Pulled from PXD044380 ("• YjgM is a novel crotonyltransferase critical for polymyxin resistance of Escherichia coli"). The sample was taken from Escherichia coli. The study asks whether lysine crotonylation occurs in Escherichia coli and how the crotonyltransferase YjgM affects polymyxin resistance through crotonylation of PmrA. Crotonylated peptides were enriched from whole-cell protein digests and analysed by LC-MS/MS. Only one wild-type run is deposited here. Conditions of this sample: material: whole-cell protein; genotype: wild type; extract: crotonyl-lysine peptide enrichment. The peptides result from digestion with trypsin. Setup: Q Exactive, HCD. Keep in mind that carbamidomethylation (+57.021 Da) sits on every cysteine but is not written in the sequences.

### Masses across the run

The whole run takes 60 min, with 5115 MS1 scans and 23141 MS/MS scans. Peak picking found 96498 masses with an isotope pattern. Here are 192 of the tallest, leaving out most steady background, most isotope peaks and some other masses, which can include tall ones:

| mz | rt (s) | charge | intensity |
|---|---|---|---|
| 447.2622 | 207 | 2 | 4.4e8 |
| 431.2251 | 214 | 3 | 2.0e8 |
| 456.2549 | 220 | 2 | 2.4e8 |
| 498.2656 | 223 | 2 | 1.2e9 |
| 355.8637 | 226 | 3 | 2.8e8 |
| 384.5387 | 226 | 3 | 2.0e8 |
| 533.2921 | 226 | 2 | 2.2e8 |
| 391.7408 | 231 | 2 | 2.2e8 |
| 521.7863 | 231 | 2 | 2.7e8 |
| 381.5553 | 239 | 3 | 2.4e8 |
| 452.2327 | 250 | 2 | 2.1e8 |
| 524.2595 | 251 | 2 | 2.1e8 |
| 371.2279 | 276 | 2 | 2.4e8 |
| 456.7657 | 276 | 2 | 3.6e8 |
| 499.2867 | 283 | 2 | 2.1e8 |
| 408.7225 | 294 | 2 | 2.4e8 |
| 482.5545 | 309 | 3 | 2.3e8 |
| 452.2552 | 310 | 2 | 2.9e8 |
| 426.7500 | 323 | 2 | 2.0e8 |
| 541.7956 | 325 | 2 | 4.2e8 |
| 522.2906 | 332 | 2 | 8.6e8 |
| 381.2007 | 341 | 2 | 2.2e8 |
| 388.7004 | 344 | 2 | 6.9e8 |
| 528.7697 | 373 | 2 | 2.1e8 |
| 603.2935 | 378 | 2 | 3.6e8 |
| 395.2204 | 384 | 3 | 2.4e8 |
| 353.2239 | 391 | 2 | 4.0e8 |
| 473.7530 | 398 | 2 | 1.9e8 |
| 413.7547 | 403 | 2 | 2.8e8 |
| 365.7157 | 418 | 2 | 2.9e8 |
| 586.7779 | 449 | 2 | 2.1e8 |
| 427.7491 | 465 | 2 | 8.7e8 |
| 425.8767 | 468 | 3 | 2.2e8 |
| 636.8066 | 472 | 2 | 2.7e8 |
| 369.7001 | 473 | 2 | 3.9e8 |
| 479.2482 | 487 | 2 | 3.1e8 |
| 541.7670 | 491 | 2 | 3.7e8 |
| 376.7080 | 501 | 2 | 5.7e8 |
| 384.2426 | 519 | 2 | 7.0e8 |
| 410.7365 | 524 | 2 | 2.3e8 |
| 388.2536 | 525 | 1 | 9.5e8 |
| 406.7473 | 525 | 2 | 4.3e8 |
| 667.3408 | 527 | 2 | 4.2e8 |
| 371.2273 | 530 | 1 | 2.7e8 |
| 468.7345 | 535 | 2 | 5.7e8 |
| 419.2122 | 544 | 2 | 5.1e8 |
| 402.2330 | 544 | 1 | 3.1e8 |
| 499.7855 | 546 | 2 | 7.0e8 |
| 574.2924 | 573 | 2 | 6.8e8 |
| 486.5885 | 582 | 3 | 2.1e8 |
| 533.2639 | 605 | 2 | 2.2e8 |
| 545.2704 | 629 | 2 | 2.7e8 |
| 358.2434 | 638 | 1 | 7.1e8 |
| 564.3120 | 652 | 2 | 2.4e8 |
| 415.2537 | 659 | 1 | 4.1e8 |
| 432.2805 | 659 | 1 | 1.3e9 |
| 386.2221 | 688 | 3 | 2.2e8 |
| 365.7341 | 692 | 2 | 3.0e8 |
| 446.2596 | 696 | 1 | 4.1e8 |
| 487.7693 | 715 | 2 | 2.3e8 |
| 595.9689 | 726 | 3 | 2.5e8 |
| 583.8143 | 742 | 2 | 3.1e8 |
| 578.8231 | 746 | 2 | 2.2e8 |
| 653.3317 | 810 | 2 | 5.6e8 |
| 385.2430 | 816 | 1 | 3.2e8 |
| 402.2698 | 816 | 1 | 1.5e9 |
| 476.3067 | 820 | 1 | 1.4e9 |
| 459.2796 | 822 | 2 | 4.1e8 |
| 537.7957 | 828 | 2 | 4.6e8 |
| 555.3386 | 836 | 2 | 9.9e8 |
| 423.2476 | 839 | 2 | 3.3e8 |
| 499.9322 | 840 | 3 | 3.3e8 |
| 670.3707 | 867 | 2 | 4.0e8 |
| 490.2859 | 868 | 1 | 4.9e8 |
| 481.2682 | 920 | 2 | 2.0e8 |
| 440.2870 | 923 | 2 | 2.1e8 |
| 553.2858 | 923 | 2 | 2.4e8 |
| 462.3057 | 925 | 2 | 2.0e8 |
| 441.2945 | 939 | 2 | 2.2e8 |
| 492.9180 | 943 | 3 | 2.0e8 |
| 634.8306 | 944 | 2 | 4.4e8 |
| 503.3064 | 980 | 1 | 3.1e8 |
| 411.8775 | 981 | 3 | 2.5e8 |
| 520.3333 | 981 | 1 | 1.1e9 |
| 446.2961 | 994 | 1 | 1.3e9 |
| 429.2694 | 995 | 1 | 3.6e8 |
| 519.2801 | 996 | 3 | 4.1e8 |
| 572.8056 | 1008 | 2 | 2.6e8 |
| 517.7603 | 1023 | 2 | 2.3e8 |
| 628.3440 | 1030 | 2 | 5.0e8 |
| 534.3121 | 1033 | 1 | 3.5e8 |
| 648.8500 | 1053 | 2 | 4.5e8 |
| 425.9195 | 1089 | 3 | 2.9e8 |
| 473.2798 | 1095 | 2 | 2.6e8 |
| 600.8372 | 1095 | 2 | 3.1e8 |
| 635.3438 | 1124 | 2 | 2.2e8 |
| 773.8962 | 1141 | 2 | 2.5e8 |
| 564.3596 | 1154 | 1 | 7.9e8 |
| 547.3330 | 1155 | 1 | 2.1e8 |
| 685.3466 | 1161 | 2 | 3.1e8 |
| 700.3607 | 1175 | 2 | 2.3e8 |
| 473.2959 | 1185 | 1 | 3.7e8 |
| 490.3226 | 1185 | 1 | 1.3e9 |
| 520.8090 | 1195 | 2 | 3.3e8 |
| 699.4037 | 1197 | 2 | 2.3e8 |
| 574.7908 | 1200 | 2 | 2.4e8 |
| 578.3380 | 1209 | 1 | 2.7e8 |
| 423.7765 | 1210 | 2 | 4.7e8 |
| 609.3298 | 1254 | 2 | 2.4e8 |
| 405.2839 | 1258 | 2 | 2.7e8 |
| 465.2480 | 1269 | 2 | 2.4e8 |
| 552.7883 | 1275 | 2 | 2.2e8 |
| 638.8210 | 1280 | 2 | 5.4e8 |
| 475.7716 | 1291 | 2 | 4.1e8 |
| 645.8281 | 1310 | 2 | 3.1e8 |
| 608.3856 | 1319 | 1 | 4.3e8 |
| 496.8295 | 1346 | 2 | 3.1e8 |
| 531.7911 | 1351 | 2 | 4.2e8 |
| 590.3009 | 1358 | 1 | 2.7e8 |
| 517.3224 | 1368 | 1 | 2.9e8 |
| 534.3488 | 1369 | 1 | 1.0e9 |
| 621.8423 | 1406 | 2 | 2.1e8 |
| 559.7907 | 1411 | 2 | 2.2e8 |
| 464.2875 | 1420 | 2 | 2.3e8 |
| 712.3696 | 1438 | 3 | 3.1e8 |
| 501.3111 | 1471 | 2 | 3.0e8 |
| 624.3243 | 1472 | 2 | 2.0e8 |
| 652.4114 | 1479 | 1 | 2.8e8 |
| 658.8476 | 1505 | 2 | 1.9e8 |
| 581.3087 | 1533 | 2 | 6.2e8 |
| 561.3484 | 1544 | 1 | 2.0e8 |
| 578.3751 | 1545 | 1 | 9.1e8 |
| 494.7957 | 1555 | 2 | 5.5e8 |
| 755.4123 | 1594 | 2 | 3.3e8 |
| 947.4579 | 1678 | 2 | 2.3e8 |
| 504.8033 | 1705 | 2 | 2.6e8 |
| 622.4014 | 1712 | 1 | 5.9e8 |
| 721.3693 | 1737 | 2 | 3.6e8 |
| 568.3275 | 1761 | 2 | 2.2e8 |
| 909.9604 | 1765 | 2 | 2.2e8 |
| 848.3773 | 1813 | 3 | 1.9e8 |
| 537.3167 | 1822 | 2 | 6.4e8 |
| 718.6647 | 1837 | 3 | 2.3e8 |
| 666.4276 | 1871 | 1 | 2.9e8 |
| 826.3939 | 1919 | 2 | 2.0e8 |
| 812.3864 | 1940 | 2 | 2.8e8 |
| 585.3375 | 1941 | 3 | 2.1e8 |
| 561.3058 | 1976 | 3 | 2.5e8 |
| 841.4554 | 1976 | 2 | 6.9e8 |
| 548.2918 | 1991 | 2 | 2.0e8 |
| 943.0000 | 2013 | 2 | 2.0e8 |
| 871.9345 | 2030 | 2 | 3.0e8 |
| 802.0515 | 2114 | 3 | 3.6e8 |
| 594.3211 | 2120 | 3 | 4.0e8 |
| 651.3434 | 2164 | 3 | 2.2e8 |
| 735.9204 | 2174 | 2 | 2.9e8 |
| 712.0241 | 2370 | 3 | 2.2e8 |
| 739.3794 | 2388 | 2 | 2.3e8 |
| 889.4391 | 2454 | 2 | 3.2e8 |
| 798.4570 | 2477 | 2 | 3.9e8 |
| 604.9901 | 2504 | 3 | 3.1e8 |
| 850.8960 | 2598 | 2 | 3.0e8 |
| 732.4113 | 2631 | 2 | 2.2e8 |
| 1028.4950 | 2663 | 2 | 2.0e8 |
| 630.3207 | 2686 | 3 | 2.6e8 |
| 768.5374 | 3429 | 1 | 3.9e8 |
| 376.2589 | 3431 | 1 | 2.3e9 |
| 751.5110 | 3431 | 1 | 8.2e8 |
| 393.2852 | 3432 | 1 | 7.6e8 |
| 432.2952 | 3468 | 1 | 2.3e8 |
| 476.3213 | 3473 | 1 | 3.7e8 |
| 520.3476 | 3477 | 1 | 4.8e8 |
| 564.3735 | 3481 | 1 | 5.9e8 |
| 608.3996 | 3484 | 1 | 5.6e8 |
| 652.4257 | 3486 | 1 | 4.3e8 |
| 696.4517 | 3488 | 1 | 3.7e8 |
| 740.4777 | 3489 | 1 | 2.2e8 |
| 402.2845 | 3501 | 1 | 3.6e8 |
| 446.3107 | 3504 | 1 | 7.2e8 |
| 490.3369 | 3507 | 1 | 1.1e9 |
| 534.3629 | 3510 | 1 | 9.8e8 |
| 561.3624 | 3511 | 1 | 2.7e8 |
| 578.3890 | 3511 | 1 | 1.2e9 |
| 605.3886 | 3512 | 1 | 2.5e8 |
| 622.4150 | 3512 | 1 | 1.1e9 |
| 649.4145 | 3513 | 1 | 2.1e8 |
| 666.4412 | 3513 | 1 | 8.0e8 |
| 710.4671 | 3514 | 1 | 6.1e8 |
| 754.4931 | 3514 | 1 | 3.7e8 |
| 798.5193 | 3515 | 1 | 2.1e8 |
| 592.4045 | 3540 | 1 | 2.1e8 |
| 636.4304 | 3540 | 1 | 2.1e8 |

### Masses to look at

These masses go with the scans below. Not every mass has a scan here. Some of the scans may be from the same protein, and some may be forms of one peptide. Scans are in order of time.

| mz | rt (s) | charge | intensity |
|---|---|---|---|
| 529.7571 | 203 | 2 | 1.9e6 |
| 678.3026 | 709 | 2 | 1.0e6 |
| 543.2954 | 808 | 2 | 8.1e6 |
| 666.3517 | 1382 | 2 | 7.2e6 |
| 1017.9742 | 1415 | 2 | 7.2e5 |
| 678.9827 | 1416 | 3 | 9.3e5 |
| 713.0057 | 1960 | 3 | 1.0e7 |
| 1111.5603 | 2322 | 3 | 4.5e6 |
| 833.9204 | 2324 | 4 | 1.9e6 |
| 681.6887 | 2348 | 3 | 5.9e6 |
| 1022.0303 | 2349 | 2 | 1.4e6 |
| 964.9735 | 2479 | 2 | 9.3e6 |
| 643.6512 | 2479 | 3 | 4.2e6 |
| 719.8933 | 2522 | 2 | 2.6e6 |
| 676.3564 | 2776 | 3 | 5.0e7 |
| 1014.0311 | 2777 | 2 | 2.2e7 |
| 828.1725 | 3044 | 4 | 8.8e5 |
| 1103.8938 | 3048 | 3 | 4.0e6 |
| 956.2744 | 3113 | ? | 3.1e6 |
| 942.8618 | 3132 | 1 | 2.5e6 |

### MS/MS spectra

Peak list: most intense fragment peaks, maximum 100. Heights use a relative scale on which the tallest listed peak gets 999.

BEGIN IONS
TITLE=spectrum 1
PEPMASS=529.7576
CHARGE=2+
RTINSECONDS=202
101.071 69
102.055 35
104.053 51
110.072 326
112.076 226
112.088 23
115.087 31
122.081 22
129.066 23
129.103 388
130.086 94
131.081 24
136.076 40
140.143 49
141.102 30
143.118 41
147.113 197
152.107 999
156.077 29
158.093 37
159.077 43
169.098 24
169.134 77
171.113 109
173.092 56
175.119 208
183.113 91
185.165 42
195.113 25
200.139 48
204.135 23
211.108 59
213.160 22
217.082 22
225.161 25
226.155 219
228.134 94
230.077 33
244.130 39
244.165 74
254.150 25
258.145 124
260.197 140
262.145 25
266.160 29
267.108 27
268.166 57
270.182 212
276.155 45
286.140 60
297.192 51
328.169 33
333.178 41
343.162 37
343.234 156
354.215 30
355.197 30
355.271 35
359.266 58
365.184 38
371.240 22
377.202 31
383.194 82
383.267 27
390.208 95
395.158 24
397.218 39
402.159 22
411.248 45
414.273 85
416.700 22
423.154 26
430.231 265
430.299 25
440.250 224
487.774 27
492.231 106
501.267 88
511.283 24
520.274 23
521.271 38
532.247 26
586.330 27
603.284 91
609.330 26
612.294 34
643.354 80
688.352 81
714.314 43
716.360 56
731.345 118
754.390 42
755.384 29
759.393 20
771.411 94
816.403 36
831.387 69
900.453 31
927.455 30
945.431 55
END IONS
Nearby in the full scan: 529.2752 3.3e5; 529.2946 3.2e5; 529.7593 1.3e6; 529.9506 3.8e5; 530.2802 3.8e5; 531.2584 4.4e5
Sequence: MK[Crotonyl]QANQDR
Confidence in the match: very likely
Not ruled out: nothing close
From: Inner membrane protein YijD (yijD, P0AF42)
Fragment assignments:
  101.07 immonium Q
  104.05 immonium M
  112.09 immonium R-NH3
  158.09 y1-NH3
  175.12 y1
  328.17 b2
  532.25 y4
  603.28 y5
  714.31 y6-NH3
  731.35 y6

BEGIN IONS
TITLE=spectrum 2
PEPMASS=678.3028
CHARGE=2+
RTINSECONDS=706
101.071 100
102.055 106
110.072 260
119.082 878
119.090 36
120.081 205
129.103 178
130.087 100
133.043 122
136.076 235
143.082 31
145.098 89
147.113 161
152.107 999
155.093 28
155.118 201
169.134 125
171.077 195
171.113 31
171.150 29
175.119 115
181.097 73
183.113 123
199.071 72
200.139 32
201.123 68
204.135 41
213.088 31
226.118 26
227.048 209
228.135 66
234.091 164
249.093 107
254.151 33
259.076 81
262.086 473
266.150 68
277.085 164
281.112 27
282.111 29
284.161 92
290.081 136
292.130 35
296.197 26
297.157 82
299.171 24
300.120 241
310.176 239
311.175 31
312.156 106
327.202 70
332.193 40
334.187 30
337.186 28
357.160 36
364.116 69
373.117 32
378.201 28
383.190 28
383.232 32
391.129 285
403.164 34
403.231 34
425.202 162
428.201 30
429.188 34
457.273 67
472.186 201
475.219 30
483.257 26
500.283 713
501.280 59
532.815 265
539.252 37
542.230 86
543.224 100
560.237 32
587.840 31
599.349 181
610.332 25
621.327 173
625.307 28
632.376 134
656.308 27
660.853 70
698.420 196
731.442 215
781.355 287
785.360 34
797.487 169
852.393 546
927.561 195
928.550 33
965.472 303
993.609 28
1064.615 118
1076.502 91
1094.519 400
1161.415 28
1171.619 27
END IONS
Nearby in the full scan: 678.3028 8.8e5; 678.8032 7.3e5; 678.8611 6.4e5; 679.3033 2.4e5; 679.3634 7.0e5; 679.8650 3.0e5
Sequence: TCELACK[Crotonyl]DYK
Confidence in the match: near certain
Not ruled out: nothing close
From: Anaerobic dimethyl sulfoxide reductase chain B (dmsB, P18776)
Fragment assignments:
  102.06 immonium E
  129.10 y1-H2O
  130.09 y1-NH3
  133.04 immonium C(cam)
  136.08 immonium Y
  147.11 y1
  234.09 a2
  262.09 b2
  310.18 y2
  373.12 b3-H2O
  391.13 b3
  403.16 internal CEL
  425.20 y3
  472.19 internal CK[Crotonyl]D
  475.22 internal K[Crotonyl]DY
  539.25 y8-NH3(2+)
  543.22 internal ACK[Crotonyl]D
  621.33 y4
  781.36 y5
  852.39 y6
  965.47 y7
  1076.50 y8-H2O
  1094.52 y8

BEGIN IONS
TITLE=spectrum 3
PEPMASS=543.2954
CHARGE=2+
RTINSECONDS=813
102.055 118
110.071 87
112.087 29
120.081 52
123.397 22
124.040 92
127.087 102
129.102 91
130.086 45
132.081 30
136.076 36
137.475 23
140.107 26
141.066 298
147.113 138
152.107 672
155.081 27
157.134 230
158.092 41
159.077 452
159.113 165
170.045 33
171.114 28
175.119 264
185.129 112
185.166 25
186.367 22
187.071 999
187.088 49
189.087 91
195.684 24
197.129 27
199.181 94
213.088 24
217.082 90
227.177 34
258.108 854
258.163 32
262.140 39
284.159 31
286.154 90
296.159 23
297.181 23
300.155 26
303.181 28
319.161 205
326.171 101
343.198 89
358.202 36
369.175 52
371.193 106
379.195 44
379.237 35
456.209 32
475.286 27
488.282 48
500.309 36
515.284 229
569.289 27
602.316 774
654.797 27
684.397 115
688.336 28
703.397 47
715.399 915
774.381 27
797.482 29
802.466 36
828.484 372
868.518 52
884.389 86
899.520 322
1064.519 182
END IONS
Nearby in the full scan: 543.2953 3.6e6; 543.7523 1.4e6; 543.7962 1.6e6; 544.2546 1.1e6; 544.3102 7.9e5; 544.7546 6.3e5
Sequence: GEALLSK[Crotonyl]GDK
Confidence in the match: near certain
Not ruled out: nothing close
From: Ancillary SecYEG translocon subunit (yfgM, P76576)
Fragment assignments:
  102.06 immonium E
  129.10 y1-H2O
  130.09 y1-NH3
  147.11 y1
  157.13 internal AL-CO
  159.08 a2
  185.13 internal AL
  187.07 b2
  199.18 internal LL-CO
  227.18 internal LL
  258.11 b3
  262.14 y2
  284.16 internal SK[Crotonyl]
  319.16 y3
  343.20 a4
  358.20 y6(2+)
  369.18 internal K[Crotonyl]GD
  371.19 b4
  456.21 internal SK[Crotonyl]GD
  515.28 y4
  602.32 y5
  715.40 y6
  828.48 y7
  899.52 y8

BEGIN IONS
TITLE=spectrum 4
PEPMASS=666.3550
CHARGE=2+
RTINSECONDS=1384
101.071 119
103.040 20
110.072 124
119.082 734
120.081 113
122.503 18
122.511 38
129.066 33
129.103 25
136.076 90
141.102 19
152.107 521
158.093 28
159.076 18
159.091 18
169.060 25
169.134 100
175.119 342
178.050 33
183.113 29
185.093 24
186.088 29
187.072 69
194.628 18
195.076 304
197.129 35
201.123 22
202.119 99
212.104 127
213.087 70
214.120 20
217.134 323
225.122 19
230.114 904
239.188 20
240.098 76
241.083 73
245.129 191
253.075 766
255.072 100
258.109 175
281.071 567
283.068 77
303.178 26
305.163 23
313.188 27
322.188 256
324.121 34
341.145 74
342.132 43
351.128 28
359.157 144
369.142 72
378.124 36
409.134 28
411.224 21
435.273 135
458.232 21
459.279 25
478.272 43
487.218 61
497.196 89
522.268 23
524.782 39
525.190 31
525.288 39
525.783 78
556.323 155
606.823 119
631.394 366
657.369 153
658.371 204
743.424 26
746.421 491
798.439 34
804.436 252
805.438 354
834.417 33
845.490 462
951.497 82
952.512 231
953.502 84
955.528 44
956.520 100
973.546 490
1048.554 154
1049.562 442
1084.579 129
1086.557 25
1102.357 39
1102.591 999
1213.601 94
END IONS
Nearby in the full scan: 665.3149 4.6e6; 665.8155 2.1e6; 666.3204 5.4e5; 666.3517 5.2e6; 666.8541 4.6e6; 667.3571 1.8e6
Sequence: TQEQVDK[Crotonyl]IFR
Confidence in the match: very likely
Not ruled out: nothing close
From: Bifunctional aldehyde-alcohol dehydrogenase AdhE (adhE, P0A9Q8)
Fragment assignments:
  101.07 immonium Q
  120.08 immonium F
  158.09 y1-NH3
  175.12 y1
  202.12 a2
  212.10 b2-H2O
  213.09 b2-NH3
  230.11 b2
  240.10 internal QE-H2O
  258.11 internal QE
  305.16 y2-NH3
  322.19 y2
  341.15 b3-H2O
  342.13 b3-NH3
  359.16 b3
  411.22 internal VDK[Crotonyl]
  435.27 y3
  478.27 y7-H2O(2+)
  487.22 b4
  606.82 y9-H2O(2+)
  631.39 y4
  746.42 y5
  845.49 y6
  956.52 y7-NH3
  973.55 y7
  1084.58 y8-H2O
  1102.59 y8

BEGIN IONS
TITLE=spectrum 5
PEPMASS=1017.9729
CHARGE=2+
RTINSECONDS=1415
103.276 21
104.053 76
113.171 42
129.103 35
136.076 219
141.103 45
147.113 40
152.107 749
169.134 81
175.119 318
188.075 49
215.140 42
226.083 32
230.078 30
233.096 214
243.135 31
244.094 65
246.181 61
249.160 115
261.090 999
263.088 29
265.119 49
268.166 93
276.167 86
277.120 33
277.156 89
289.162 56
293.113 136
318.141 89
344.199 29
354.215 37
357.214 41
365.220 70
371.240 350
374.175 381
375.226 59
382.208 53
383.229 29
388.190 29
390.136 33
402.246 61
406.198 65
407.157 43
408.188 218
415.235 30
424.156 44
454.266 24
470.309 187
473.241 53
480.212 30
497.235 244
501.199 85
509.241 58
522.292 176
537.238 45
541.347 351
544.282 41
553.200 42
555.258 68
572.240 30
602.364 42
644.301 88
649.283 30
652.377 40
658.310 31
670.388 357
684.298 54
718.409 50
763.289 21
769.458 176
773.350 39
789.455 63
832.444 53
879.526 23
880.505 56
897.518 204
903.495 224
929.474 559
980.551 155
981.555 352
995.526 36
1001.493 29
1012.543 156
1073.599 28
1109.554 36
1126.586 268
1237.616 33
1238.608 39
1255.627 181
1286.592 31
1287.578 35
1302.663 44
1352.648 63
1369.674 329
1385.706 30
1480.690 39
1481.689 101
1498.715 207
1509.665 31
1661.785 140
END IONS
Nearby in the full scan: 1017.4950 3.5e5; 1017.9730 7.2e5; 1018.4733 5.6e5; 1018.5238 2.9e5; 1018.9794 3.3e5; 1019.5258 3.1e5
Sequence: MEIYENENDQVEAVK[Crotonyl]R
Confidence in the match: near certain
Not ruled out: nothing close
From: Ancillary SecYEG translocon subunit (yfgM, P76576)
Fragment assignments:
  104.05 immonium M
  136.08 immonium Y
  175.12 y1
  215.14 internal EI-CO
  226.08 internal EN-H2O
  230.08 internal ND
  233.10 a2
  243.14 internal EI
  244.09 internal EN
  249.16 internal IY-CO
  261.09 b2
  265.12 internal YE-CO
  277.16 internal IY
  293.11 internal YE
  354.22 y2-NH3
  371.24 y2
  374.18 b3
  388.19 internal EIY-H2O
  406.20 internal EIY
  407.16 internal YEN
  470.31 y3
  509.24 a4
  537.24 b4
  541.35 y4
  652.38 y5-H2O
  670.39 y5
  769.46 y6
  897.52 y7
  1012.54 y8
  1109.55 y9-NH3
  1126.59 y9
  1237.62 y10-H2O
  1238.61 y10-NH3
  1255.63 y10
  1352.65 y11-NH3
  1369.67 y11
  1481.69 y12-NH3
  1498.72 y12
  1661.79 y13

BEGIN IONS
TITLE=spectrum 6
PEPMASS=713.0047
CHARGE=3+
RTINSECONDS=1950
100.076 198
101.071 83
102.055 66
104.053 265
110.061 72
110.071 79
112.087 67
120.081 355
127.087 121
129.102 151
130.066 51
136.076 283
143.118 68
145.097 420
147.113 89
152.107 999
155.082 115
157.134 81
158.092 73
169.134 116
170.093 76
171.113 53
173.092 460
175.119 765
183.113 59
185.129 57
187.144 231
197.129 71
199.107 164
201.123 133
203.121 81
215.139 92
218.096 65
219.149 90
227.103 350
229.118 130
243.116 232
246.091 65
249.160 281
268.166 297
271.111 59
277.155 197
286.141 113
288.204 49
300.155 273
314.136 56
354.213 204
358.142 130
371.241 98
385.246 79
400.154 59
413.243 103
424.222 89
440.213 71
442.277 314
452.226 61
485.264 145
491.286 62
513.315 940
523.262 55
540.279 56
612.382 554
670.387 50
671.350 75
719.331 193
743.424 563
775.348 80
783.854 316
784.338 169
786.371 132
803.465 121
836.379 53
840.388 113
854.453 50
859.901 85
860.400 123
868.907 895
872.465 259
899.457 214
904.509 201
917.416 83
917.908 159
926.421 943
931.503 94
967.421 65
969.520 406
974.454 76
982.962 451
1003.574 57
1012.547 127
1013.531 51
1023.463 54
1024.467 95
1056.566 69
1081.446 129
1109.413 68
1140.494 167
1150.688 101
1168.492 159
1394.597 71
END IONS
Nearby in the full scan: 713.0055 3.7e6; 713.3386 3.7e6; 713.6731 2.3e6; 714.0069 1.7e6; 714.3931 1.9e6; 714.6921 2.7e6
Sequence: no reliable match

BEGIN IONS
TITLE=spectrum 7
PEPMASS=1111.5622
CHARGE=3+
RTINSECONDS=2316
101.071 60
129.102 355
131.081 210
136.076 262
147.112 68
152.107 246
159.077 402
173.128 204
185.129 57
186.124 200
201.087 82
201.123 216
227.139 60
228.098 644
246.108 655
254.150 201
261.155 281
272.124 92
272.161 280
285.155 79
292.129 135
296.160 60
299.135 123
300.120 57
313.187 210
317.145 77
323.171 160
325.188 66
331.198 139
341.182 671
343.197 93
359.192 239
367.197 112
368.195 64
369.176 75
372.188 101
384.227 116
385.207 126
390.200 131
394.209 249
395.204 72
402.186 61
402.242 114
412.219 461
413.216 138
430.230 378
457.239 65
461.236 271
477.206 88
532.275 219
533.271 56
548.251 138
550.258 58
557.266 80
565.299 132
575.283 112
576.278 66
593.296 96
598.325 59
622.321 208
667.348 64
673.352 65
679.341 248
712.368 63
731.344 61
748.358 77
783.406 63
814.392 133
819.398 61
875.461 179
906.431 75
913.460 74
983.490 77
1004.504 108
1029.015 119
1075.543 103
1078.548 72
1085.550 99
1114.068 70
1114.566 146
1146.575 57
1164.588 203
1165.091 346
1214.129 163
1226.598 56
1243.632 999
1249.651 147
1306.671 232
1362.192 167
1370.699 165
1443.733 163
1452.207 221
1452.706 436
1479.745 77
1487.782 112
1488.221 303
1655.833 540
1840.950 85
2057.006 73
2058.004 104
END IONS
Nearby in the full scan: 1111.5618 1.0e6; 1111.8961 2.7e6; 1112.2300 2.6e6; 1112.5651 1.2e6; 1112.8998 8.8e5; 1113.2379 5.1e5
Sequence: SASLAYQNAVTAVSEGKPDSIPAAEK[Crotonyl]FAAENK
Confidence in the match: near certain
Not ruled out: nothing close
From: Ancillary SecYEG translocon subunit (yfgM, P76576)
Fragment assignments:
  101.07 immonium Q
  129.10 y1-H2O
  131.08 y2(2+)
  136.08 immonium Y
  147.11 y1
  159.08 b2
  173.13 internal SL-CO
  185.13 internal LA
  186.12 internal GK
  201.09 internal AE
  201.12 internal SL
  228.10 b3-H2O
  246.11 b3
  254.15 internal ASL-H2O
  261.16 y2
  272.12 internal AAE
  272.16 internal ASL
  285.16 internal NAV
  292.13 internal YQ
  300.12 internal PDS
  331.20 a4
  341.18 b4-H2O
  343.20 internal ASLA
  359.19 b4
  369.18 internal PAAE
  372.19 y3-H2O
  390.20 y3
  412.22 b5-H2O
  413.22 internal QNAV
  430.23 b5
  461.24 y4
  477.21 internal AYQN
  532.28 y5
  565.30 a6
  575.28 b6-H2O
  593.30 b6
  622.32 y11(2+)
  679.34 y6
  712.37 internal PAAEK[Crotonyl]F
  875.46 y7
  906.43 b9
  1004.50 y8
  1029.02 y19(2+)
  1075.54 y9
  1078.55 y20(2+)
  1085.55 b22-NH3(2+)
  1114.07 y21(2+)
  1114.57 y21(2+) 13C
  1146.58 y10
  1164.59 y22(2+)
  1165.09 b24(2+)
  1214.13 y23(2+)
  1226.60 y11-NH3
  1243.63 y11
  1249.65 y24(2+)
  1306.67 y25(2+)
  1362.19 y26-NH3(2+)
  1370.70 y26(2+)
  1443.73 y13
  1452.21 y27(2+)
  1452.71 y27(2+) 13C
  1655.83 y15
  1840.95 y17
  2057.01 y19
  2058.00 y19 13C

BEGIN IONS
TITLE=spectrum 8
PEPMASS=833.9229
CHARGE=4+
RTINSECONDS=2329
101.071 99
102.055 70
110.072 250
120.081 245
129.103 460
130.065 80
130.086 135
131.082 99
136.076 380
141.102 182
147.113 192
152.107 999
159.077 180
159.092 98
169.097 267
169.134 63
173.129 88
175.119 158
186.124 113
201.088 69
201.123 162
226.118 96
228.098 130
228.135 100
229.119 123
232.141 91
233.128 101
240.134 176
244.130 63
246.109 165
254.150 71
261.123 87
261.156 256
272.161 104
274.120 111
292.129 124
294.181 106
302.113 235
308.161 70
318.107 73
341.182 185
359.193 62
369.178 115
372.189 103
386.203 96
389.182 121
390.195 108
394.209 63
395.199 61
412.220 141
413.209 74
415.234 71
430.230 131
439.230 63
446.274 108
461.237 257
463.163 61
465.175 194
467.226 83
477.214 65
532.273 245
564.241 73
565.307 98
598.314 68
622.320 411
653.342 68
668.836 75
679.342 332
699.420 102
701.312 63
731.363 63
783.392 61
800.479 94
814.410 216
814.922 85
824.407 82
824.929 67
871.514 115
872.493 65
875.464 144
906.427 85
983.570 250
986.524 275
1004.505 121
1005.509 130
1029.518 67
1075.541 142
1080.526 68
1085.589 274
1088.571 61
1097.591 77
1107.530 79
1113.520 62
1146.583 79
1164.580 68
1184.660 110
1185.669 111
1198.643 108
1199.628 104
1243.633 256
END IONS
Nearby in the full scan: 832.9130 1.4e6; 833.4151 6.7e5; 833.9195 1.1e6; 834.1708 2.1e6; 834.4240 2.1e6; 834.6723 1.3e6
The same neutral mass as scan 7, in a different charge state and at about the same time. Recurring here: scan 7's y6, y7, y8, y9, y10, y11, y11(2+) and y22(2+).
Sequence: SASLAYQNAVTAVSEGKPDSIPAAEK[Crotonyl]FAAENK
Confidence in the match: near certain
Not ruled out: nothing close
From: Ancillary SecYEG translocon subunit (yfgM, P76576)
Fragment assignments:
  101.07 immonium Q
  102.06 immonium E
  120.08 immonium F
  129.10 y1-H2O
  130.09 y1-NH3
  131.08 y2(2+)
  136.08 immonium Y
  147.11 y1
  159.08 b2
  228.10 b3-H2O
  240.13 internal PAA
  244.13 y2-NH3
  246.11 b3
  254.15 internal ASL-H2O
  261.16 y2
  272.16 internal ASL
  341.18 b4-H2O
  359.19 b4
  369.18 internal PAAE
  372.19 y3-H2O
  386.20 internal NAVT
  390.20 y3
  412.22 b5-H2O
  415.23 internal K[Crotonyl]FA
  430.23 b5
  461.24 y4
  532.27 y5
  622.32 y11(2+)
  679.34 y6
  875.46 y7
  906.43 b9
  1004.51 y8
  1005.51 b10
  1075.54 y9
  1146.58 y10
  1164.58 y22(2+)
  1243.63 y11

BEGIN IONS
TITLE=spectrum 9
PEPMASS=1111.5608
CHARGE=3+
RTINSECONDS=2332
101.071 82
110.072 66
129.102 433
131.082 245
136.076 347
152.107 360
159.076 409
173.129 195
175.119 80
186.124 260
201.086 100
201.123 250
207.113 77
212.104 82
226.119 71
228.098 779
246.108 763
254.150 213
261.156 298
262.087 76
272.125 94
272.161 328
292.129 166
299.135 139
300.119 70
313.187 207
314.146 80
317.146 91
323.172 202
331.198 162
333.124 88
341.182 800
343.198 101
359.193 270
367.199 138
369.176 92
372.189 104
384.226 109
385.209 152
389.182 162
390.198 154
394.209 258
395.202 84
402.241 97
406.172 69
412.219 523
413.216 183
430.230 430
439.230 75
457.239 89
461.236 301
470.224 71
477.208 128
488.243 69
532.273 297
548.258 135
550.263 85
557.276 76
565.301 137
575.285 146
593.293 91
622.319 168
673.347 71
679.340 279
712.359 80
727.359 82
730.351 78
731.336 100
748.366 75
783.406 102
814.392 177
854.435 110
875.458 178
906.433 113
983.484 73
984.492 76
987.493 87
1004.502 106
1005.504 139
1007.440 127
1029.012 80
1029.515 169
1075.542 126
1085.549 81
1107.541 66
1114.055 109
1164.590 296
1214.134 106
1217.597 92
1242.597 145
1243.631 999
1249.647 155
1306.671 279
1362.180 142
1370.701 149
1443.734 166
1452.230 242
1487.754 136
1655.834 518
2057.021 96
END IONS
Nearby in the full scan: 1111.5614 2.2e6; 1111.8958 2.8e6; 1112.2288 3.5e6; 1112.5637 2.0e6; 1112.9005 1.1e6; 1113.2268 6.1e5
Same neutral mass as scan 8, in a different charge state and at about the same time. Recurring here: that scan's y5, y6, y7, y8, y9, y11, y11(2+) and y22(2+).
Sequence: SASLAYQNAVTAVSEGKPDSIPAAEK[Crotonyl]FAAENK
Confidence in the match: near certain
Not ruled out: nothing close
From: Ancillary SecYEG translocon subunit (yfgM, P76576)
Fragment assignments:
  101.07 immonium Q
  129.10 y1-H2O
  131.08 y2(2+)
  136.08 immonium Y
  159.08 b2
  173.13 internal SL-CO
  186.12 internal GK
  201.09 internal AE
  201.12 internal SL
  228.10 b3-H2O
  246.11 b3
  254.15 internal ASL-H2O
  261.16 y2
  272.13 internal AAE
  272.16 internal ASL
  292.13 internal YQ
  300.12 internal PDS
  314.15 internal QNA
  331.20 a4
  341.18 b4-H2O
  343.20 internal ASLA
  359.19 b4
  369.18 internal PAAE
  372.19 y3-H2O
  390.20 y3
  406.17 internal YQN
  412.22 b5-H2O
  413.22 internal QNAV
  430.23 b5
  461.24 y4
  477.21 internal AYQN
  532.27 y5
  565.30 a6
  575.29 b6-H2O
  593.29 b6
  622.32 y11(2+)
  679.34 y6
  875.46 y7
  906.43 b9
  987.49 b10-H2O
  1004.50 y8
  1005.50 b10
  1029.01 y19(2+)
  1029.52 y19(2+) 13C
  1075.54 y9
  1164.59 y22(2+)
  1214.13 y23(2+)
  1243.63 y11
  1249.65 y24(2+)
  1306.67 y25(2+)
  1362.18 y26-NH3(2+)
  1370.70 y26(2+)
  1452.23 y27(2+)
  1487.75 y28(2+)
  1655.83 y15
  2057.02 y19

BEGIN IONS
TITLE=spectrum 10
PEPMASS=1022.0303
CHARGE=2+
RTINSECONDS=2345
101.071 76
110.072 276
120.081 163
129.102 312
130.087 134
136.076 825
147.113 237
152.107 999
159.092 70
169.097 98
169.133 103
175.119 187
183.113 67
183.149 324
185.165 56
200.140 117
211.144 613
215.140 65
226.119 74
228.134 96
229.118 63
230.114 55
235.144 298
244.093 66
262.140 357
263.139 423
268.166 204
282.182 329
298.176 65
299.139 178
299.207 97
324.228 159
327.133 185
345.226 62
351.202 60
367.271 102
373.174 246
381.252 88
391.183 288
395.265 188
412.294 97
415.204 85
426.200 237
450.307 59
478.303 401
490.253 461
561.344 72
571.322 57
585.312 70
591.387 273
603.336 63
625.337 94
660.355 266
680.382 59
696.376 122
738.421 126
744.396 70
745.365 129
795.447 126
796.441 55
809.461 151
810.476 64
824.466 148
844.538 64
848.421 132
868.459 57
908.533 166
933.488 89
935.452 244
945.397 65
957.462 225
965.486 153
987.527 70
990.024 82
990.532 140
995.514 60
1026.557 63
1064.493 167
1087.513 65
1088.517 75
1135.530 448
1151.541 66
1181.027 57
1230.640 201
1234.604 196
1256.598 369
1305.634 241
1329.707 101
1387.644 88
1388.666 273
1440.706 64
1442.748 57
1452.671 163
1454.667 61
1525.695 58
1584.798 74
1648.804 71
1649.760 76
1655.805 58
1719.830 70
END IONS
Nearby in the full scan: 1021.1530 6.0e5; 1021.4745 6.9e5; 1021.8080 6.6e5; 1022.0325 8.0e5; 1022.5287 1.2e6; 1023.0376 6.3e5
Sequence: IPLAK[Crotonyl]M[Oxidation]AVAESGMGIVEDK
Confidence in the match: near certain
Not ruled out: nothing close
From: Bifunctional aldehyde-alcohol dehydrogenase AdhE (adhE, P0A9Q8)
Fragment assignments:
  129.10 y1-H2O
  130.09 y1-NH3
  147.11 y1
  183.15 a2
  211.14 b2
  262.14 y2
  282.18 internal PLA
  324.23 b3
  367.27 a4
  373.17 y3-H2O
  381.25 internal LAK[Crotonyl]
  391.18 y3
  395.27 b4
  415.20 internal AK[Crotonyl]M[Oxidation]
  478.30 internal PLAK[Crotonyl]
  490.25 y4
  591.39 b5
  603.34 y5
  625.34 internal PLAK[Crotonyl]M[Oxidation]
  660.36 y6
  696.38 internal PLAK[Crotonyl]M[Oxidation]A
  738.42 b6
  809.46 b7
  848.42 y8
  908.53 b8
  933.49 y18-CH4SO(2+)
  935.45 y9
  965.49 y18(2+)
  990.02 prec-CH4SO(2+)
  990.53 prec-CH4SO(2+) 13C
  1064.49 y10
  1135.53 y11
  1234.60 y12
  1305.63 y13
  1388.67 y14-CH4SO
  1452.67 y14
  1584.80 y15-CH4SO
  1648.80 y15
  1719.83 y16

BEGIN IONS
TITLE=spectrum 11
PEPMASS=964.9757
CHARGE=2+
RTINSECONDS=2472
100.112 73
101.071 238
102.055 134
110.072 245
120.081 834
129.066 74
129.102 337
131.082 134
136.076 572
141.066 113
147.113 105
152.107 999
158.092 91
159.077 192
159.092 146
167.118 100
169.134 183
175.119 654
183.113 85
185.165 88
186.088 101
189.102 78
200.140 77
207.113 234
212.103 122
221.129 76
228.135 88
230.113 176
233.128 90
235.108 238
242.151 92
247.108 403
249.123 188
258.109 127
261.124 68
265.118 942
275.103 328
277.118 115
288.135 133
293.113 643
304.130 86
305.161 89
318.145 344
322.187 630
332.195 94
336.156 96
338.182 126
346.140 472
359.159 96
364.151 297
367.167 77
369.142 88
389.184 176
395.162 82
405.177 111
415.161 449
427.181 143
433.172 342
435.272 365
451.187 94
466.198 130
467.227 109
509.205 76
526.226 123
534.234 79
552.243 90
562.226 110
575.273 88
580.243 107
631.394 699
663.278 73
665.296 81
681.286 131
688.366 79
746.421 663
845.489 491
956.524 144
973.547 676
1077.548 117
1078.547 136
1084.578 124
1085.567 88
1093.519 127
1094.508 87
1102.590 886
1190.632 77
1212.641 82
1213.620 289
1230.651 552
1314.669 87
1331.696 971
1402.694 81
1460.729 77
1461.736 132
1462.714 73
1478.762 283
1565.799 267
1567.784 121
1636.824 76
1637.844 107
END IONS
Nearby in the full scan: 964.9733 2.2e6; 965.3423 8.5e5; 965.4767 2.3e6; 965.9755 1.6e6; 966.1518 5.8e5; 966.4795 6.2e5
Relative to scan 4, this peptide measures about 597.24 Da heavier. The peaks in common include that scan's y1, y2, y3, y4, y5, y6, y7 and y8.
Sequence: EYASFTQEQVDK[Crotonyl]IFR
Confidence in the match: near certain
Not ruled out: nothing close
From: Bifunctional aldehyde-alcohol dehydrogenase AdhE (adhE, P0A9Q8)
Fragment assignments:
  101.07 immonium Q
  102.06 a1
  120.08 immonium F
  131.08 internal AS-CO
  136.08 immonium Y
  141.07 internal AS-H2O
  158.09 y1-NH3
  159.08 internal AS
  175.12 y1
  200.14 internal QV-CO
  207.11 internal YA-CO
  212.10 internal TQ-H2O
  221.13 internal FT-CO
  228.14 internal QV
  230.11 internal TQ
  235.11 internal YA
  249.12 internal FT
  258.11 internal QE
  265.12 a2
  275.10 b2-H2O
  293.11 b2
  305.16 y2-NH3
  322.19 y2
  336.16 a3
  346.14 b3-H2O
  359.16 internal TQE
  364.15 b3
  433.17 b4-H2O
  435.27 y3
  451.19 b4
  580.24 b5-H2O
  631.39 y4
  681.29 b6-H2O
  746.42 y5
  845.49 y6
  956.52 y7-NH3
  973.55 y7
  1084.58 y8-H2O
  1085.57 y8-NH3
  1102.59 y8
  1212.64 y9-H2O
  1213.62 y9-NH3
  1230.65 y9
  1314.67 y10-NH3
  1331.70 y10
  1461.74 y11-NH3
  1478.76 y11
  1565.80 y12
  1636.82 y13

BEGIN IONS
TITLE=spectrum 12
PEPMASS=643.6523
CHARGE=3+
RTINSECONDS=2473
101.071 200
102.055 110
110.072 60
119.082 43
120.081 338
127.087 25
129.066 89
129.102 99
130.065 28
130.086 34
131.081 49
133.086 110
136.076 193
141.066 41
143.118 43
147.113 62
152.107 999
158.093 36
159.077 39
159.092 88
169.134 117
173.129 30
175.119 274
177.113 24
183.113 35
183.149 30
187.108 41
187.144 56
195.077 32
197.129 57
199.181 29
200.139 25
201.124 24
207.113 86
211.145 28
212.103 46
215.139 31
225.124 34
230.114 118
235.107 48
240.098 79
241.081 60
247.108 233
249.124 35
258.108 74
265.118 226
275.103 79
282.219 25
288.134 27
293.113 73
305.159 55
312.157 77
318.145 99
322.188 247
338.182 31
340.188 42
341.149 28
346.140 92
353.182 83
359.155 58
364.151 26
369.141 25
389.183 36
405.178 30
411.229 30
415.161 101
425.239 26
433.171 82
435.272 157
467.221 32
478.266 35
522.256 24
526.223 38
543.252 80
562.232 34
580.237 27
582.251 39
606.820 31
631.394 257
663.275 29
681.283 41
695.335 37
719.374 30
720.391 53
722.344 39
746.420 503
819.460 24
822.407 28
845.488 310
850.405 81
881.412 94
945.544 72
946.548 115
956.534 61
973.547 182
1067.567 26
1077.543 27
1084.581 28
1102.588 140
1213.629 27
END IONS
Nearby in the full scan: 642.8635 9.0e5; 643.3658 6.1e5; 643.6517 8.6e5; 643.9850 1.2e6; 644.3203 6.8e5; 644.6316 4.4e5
The same neutral mass as scan 11, at another charge and at about the same time. The peaks in common include scan 11's y1, y2, y3, y4, y5, y6, y7 and y8.
Sequence: EYASFTQEQVDK[Crotonyl]IFR
Confidence in the match: near certain
Not ruled out: nothing close
From: Bifunctional aldehyde-alcohol dehydrogenase AdhE (adhE, P0A9Q8)
Fragment assignments:
  101.07 immonium Q
  102.06 a1
  120.08 immonium F
  131.08 internal AS-CO
  136.08 immonium Y
  141.07 internal AS-H2O
  158.09 y1-NH3
  159.08 internal AS
  175.12 y1
  207.11 internal YA-CO
  212.10 internal TQ-H2O
  230.11 internal TQ
  235.11 internal YA
  240.10 internal QE-H2O
  249.12 internal FT
  258.11 internal QE
  265.12 a2
  275.10 b2-H2O
  293.11 b2
  305.16 y2-NH3
  312.16 internal DK[Crotonyl]
  322.19 y2
  346.14 b3-H2O
  359.16 internal TQE
  364.15 b3
  425.24 internal DK[Crotonyl]I
  433.17 b4-H2O
  435.27 y3
  580.24 b5-H2O
  606.82 y9-H2O(2+)
  631.39 y4
  681.28 b6-H2O
  746.42 y5
  845.49 y6
  973.55 y7
  1084.58 y8-H2O
  1102.59 y8
  1213.63 y9-NH3

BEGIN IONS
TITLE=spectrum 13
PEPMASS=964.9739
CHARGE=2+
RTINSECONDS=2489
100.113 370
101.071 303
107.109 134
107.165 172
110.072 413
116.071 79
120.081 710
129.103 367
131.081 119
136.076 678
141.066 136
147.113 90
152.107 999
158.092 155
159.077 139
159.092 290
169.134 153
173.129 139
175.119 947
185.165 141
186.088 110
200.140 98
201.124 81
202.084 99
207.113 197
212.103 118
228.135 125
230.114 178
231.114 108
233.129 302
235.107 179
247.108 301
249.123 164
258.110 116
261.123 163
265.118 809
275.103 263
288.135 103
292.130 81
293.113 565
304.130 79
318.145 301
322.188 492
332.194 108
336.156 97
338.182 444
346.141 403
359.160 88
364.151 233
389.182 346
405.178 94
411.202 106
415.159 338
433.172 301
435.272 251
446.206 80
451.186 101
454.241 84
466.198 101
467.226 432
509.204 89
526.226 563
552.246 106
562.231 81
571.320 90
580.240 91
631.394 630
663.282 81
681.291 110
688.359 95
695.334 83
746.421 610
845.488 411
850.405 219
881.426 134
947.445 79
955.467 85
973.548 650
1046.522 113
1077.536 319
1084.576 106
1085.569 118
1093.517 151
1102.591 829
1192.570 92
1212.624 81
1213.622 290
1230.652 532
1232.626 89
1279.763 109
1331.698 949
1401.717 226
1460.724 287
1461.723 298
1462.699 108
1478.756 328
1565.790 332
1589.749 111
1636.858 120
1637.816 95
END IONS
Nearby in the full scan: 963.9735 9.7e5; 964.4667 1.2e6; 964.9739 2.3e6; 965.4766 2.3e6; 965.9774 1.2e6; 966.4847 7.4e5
Same neutral mass as scan 12, in a different charge state and at about the same time. The peaks in common include scan 12's y1, y2, y3, y4, y5, y6, y7 and y8.
Sequence: EYASFTQEQVDK[Crotonyl]IFR
Confidence in the match: near certain
Not ruled out: nothing close
From: Bifunctional aldehyde-alcohol dehydrogenase AdhE (adhE, P0A9Q8)
Fragment assignments:
  101.07 immonium Q
  120.08 immonium F
  131.08 internal AS-CO
  136.08 immonium Y
  141.07 internal AS-H2O
  158.09 y1-NH3
  159.08 internal AS
  175.12 y1
  200.14 internal QV-CO
  207.11 internal YA-CO
  212.10 internal TQ-H2O
  228.14 internal QV
  230.11 internal TQ
  231.11 internal FT-H2O
  235.11 internal YA
  249.12 internal FT
  258.11 internal QE
  265.12 a2
  275.10 b2-H2O
  293.11 b2
  322.19 y2
  336.16 a3
  346.14 b3-H2O
  364.15 b3
  433.17 b4-H2O
  435.27 y3
  451.19 b4
  580.24 b5-H2O
  631.39 y4
  681.29 b6-H2O
  746.42 y5
  845.49 y6
  973.55 y7
  1084.58 y8-H2O
  1085.57 y8-NH3
  1102.59 y8
  1213.62 y9-NH3
  1230.65 y9
  1331.70 y10
  1478.76 y11
  1565.79 y12
  1589.75 b13-H2O

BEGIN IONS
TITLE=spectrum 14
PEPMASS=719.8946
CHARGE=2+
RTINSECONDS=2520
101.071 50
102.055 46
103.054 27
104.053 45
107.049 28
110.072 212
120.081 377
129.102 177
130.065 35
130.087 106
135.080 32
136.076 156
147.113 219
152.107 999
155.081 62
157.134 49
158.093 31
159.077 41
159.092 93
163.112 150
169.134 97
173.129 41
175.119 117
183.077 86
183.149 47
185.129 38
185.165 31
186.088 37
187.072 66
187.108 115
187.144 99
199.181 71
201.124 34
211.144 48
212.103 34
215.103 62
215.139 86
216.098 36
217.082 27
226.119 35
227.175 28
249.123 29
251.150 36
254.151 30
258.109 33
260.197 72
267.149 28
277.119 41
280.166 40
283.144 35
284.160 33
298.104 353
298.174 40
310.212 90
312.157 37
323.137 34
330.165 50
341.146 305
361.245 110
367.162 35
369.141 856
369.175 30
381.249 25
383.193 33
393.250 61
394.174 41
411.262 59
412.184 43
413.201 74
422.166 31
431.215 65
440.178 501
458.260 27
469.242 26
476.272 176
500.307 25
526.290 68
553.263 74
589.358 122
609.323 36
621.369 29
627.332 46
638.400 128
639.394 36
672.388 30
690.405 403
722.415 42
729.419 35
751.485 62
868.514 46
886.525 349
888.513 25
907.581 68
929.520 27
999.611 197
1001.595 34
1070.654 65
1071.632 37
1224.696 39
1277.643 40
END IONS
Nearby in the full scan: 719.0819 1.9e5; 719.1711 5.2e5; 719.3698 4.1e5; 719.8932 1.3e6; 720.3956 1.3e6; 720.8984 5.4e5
Sequence: [Gln->pyro-Glu]-QADAALK[Crotonyl]TLDTIK
Confidence in the match: near certain
Not ruled out: nothing close
From: Ancillary SecYEG translocon subunit (yfgM, P76576)
Fragment assignments:
  101.07 immonium Q
  129.10 y1-H2O
  130.09 y1-NH3
  147.11 y1
  155.08 a2
  157.13 internal AL-CO
  159.08 internal AD-CO
  183.08 b2
  185.13 internal AL
  187.07 internal AD
  187.14 internal TL-CO
  215.14 internal TL
  217.08 internal DT
  258.11 internal ADA
  260.20 y2
  280.17 internal K[Crotonyl]T-H2O
  298.10 b3
  298.17 internal K[Crotonyl]T
  310.21 internal LK[Crotonyl]
  312.16 internal TLD-H2O
  330.17 internal TLD
  341.15 a4
  361.25 y3
  369.14 b4
  381.25 internal ALK[Crotonyl]
  393.25 internal LK[Crotonyl]T-H2O
  411.26 internal LK[Crotonyl]T
  412.18 a5
  422.17 b5-H2O
  431.22 internal TLDT
  440.18 b5
  458.26 y4-H2O
  476.27 y4
  500.31 y8(2+)
  526.29 internal K[Crotonyl]TLD
  553.26 b6
  589.36 y5
  672.39 y6-H2O
  690.41 y6
  868.51 y7-H2O
  886.53 y7
  999.61 y8
  1070.65 y9

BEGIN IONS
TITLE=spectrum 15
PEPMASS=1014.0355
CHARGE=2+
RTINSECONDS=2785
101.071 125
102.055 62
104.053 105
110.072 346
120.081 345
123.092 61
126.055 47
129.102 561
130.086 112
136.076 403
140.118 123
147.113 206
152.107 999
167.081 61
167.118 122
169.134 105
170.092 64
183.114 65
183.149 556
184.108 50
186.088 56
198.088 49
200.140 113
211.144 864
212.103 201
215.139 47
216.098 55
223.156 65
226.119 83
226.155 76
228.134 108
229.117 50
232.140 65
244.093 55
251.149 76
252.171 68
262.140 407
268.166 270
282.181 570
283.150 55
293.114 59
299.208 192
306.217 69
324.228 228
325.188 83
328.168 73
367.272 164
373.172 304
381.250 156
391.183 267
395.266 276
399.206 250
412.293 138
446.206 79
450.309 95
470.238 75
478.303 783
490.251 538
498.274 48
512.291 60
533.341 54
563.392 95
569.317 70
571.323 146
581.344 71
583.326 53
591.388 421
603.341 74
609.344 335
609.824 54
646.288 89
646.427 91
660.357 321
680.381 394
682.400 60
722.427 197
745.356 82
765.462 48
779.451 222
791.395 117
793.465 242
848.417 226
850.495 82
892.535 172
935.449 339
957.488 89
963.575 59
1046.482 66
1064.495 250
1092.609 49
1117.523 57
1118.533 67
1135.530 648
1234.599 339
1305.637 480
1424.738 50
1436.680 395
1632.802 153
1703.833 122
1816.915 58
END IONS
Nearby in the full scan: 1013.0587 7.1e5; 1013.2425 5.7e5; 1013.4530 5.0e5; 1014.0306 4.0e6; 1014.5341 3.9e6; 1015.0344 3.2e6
Relative to scan 10, the neutral mass is about 15.99 Da lighter. The peaks in common include scan 10's y5, y6, y8, y9, y10, y11, y12 and y13. Moved by the same mass: scan 10's b6 to 722.43, b7 to 793.47, b8 to 892.54, y14 to 1436.68, y15 to 1632.80.
Sequence: IPLAK[Crotonyl]MAVAESGMGIVEDK
Confidence in the match: near certain
Not ruled out: nothing close
From: Bifunctional aldehyde-alcohol dehydrogenase AdhE (adhE, P0A9Q8)
Fragment assignments:
  102.06 immonium E
  104.05 immonium M
  129.10 y1-H2O
  130.09 y1-NH3
  147.11 y1
  183.15 a2
  211.14 b2
  229.12 internal VE
  262.14 y2
  268.17 internal AK[Crotonyl]
  282.18 internal PLA
  306.22 b3-H2O
  324.23 b3
  328.17 internal K[Crotonyl]M
  367.27 a4
  373.17 y3-H2O
  381.25 internal LAK[Crotonyl]
  391.18 y3
  395.27 b4
  399.21 internal AK[Crotonyl]M
  478.30 internal PLAK[Crotonyl]
  490.25 y4
  498.27 internal K[Crotonyl]MAV
  512.29 internal LAK[Crotonyl]M
  563.39 a5
  591.39 b5
  603.34 y5
  609.34 internal PLAK[Crotonyl]M
  660.36 y6
  680.38 internal PLAK[Crotonyl]MA
  722.43 b6
  791.40 y7
  793.47 b7
  848.42 y8
  892.54 b8
  935.45 y9
  957.49 y18(2+)
  963.58 b9
  1046.48 y10-H2O
  1064.50 y10
  1092.61 b10
  1117.52 y11-H2O
  1118.53 y11-H2O 13C
  1135.53 y11
  1234.60 y12
  1305.64 y13
  1424.74 b14
  1436.68 y14
  1632.80 y15
  1703.83 y16
  1816.92 y17

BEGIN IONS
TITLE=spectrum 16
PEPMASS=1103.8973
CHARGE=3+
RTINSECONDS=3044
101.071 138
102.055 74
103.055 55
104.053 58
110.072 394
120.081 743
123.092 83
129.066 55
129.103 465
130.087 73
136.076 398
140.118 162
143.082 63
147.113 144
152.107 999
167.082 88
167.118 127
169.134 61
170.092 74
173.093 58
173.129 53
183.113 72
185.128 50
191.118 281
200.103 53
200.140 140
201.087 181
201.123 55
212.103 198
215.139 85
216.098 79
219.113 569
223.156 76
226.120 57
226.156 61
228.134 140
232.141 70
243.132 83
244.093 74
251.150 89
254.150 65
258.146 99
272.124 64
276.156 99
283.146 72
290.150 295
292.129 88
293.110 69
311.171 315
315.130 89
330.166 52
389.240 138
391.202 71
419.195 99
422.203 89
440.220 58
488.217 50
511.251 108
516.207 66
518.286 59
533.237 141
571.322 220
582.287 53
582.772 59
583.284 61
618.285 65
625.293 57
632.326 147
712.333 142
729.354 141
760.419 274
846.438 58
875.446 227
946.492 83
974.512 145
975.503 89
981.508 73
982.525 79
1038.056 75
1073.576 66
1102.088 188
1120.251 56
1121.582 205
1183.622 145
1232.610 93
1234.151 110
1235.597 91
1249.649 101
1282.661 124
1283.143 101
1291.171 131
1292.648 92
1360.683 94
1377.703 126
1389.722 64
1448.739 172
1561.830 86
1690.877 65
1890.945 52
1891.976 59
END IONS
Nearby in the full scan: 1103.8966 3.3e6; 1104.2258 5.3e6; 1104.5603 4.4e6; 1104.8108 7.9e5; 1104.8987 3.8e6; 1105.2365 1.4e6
Sequence: FAAENK[Crotonyl]NTYGALASLELAQQFVDKNELEK
Confidence in the match: near certain
Not ruled out: nothing close
From: Ancillary SecYEG translocon subunit (yfgM, P76576)
Fragment assignments:
  101.07 immonium Q
  102.06 immonium E
  120.08 immonium F
  129.07 internal GA
  129.10 y1-H2O
  130.09 y1-NH3
  136.08 immonium Y
  143.08 internal AA
  147.11 y1
  173.09 internal AE-CO
  173.13 internal SL-CO
  183.11 internal SL-H2O
  185.13 internal AL
  191.12 a2
  200.10 internal AQ
  201.09 internal AE
  201.12 internal SL
  215.14 internal LE-CO
  216.10 internal NT
  219.11 b2
  243.13 internal LE
  244.09 internal EN
  258.15 y2-H2O
  272.12 internal AAE
  276.16 y2
  290.15 b3
  292.13 internal YGA
  311.17 internal NK[Crotonyl]
  315.13 internal AEN
  330.17 internal SLE
  389.24 y3
  391.20 a4
  419.20 b4
  422.20 b7(2+)
  511.25 internal AENK[Crotonyl]
  516.21 b5-NH3
  518.29 y4
  533.24 b5
  582.77 b10(2+)
  618.29 b11(2+)
  632.33 y5
  712.33 b6-NH3
  729.35 b6
  760.42 y6
  875.45 y7
  974.51 y8
  981.51 y17(2+)
  1038.06 y18(2+)
  1073.58 y19(2+)
  1102.09 y20(2+)
  1121.58 y9
  1183.62 y21(2+)
  1232.61 y10-NH3
  1234.15 y22(2+)
  1249.65 y10
  1282.66 y23-NH3(2+)
  1291.17 y23(2+)
  1360.68 y11-NH3
  1377.70 y11
  1448.74 y12
  1561.83 y13
  1690.88 y14

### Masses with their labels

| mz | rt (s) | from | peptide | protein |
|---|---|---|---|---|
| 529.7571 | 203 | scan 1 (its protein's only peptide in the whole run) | MK[Crotonyl]QANQDR | yijD (rests on one peptide) |
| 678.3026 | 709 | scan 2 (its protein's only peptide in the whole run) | TCELACK[Crotonyl]DYK | dmsB (rests on one peptide) |
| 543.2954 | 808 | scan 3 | GEALLSK[Crotonyl]GDK | yfgM |
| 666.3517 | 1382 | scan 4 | TQEQVDK[Crotonyl]IFR | adhE |
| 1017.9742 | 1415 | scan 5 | MEIYENENDQVEAVK[Crotonyl]R | yfgM |
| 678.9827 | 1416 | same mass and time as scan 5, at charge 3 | MEIYENENDQVEAVK[Crotonyl]R | yfgM |
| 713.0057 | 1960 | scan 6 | unknown | - |
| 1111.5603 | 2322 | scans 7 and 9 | SASLAYQNAVTAVSEGKPDSIPAAEK[Crotonyl]FAAENK | yfgM |
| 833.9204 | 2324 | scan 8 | SASLAYQNAVTAVSEGKPDSIPAAEK[Crotonyl]FAAENK | yfgM |
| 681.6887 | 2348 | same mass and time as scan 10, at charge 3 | IPLAK[Crotonyl]M[Oxidation]AVAESGMGIVEDK | adhE |
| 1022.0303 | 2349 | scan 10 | IPLAK[Crotonyl]M[Oxidation]AVAESGMGIVEDK | adhE |
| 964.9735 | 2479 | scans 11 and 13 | EYASFTQEQVDK[Crotonyl]IFR | adhE |
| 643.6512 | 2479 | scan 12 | EYASFTQEQVDK[Crotonyl]IFR | adhE |
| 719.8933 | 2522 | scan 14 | [Gln->pyro-Glu]-QADAALK[Crotonyl]TLDTIK | yfgM |
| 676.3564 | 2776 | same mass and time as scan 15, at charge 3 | IPLAK[Crotonyl]MAVAESGMGIVEDK | adhE |
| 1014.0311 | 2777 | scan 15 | IPLAK[Crotonyl]MAVAESGMGIVEDK | adhE |
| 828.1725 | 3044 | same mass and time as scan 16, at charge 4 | FAAENK[Crotonyl]NTYGALASLELAQQFVDKNELEK | yfgM |
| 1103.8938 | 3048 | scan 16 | FAAENK[Crotonyl]NTYGALASLELAQQFVDKNELEK | yfgM |
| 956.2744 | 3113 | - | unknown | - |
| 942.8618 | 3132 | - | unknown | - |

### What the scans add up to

- Scans 3, 5, 7, 8, 9, 14 and 16: 5 peptides of Ancillary SecYEG translocon subunit (yfgM, P76576). These scans cover residues 1-16, 52-106, 140-152 and 165-174 of its 206 residues.
- Scans 4, 10, 11, 12, 13 and 15: 3 peptides of Bifunctional aldehyde-alcohol dehydrogenase AdhE (adhE, P0A9Q8). These scans cover residues 22-36 and 47-65 of its 891 residues.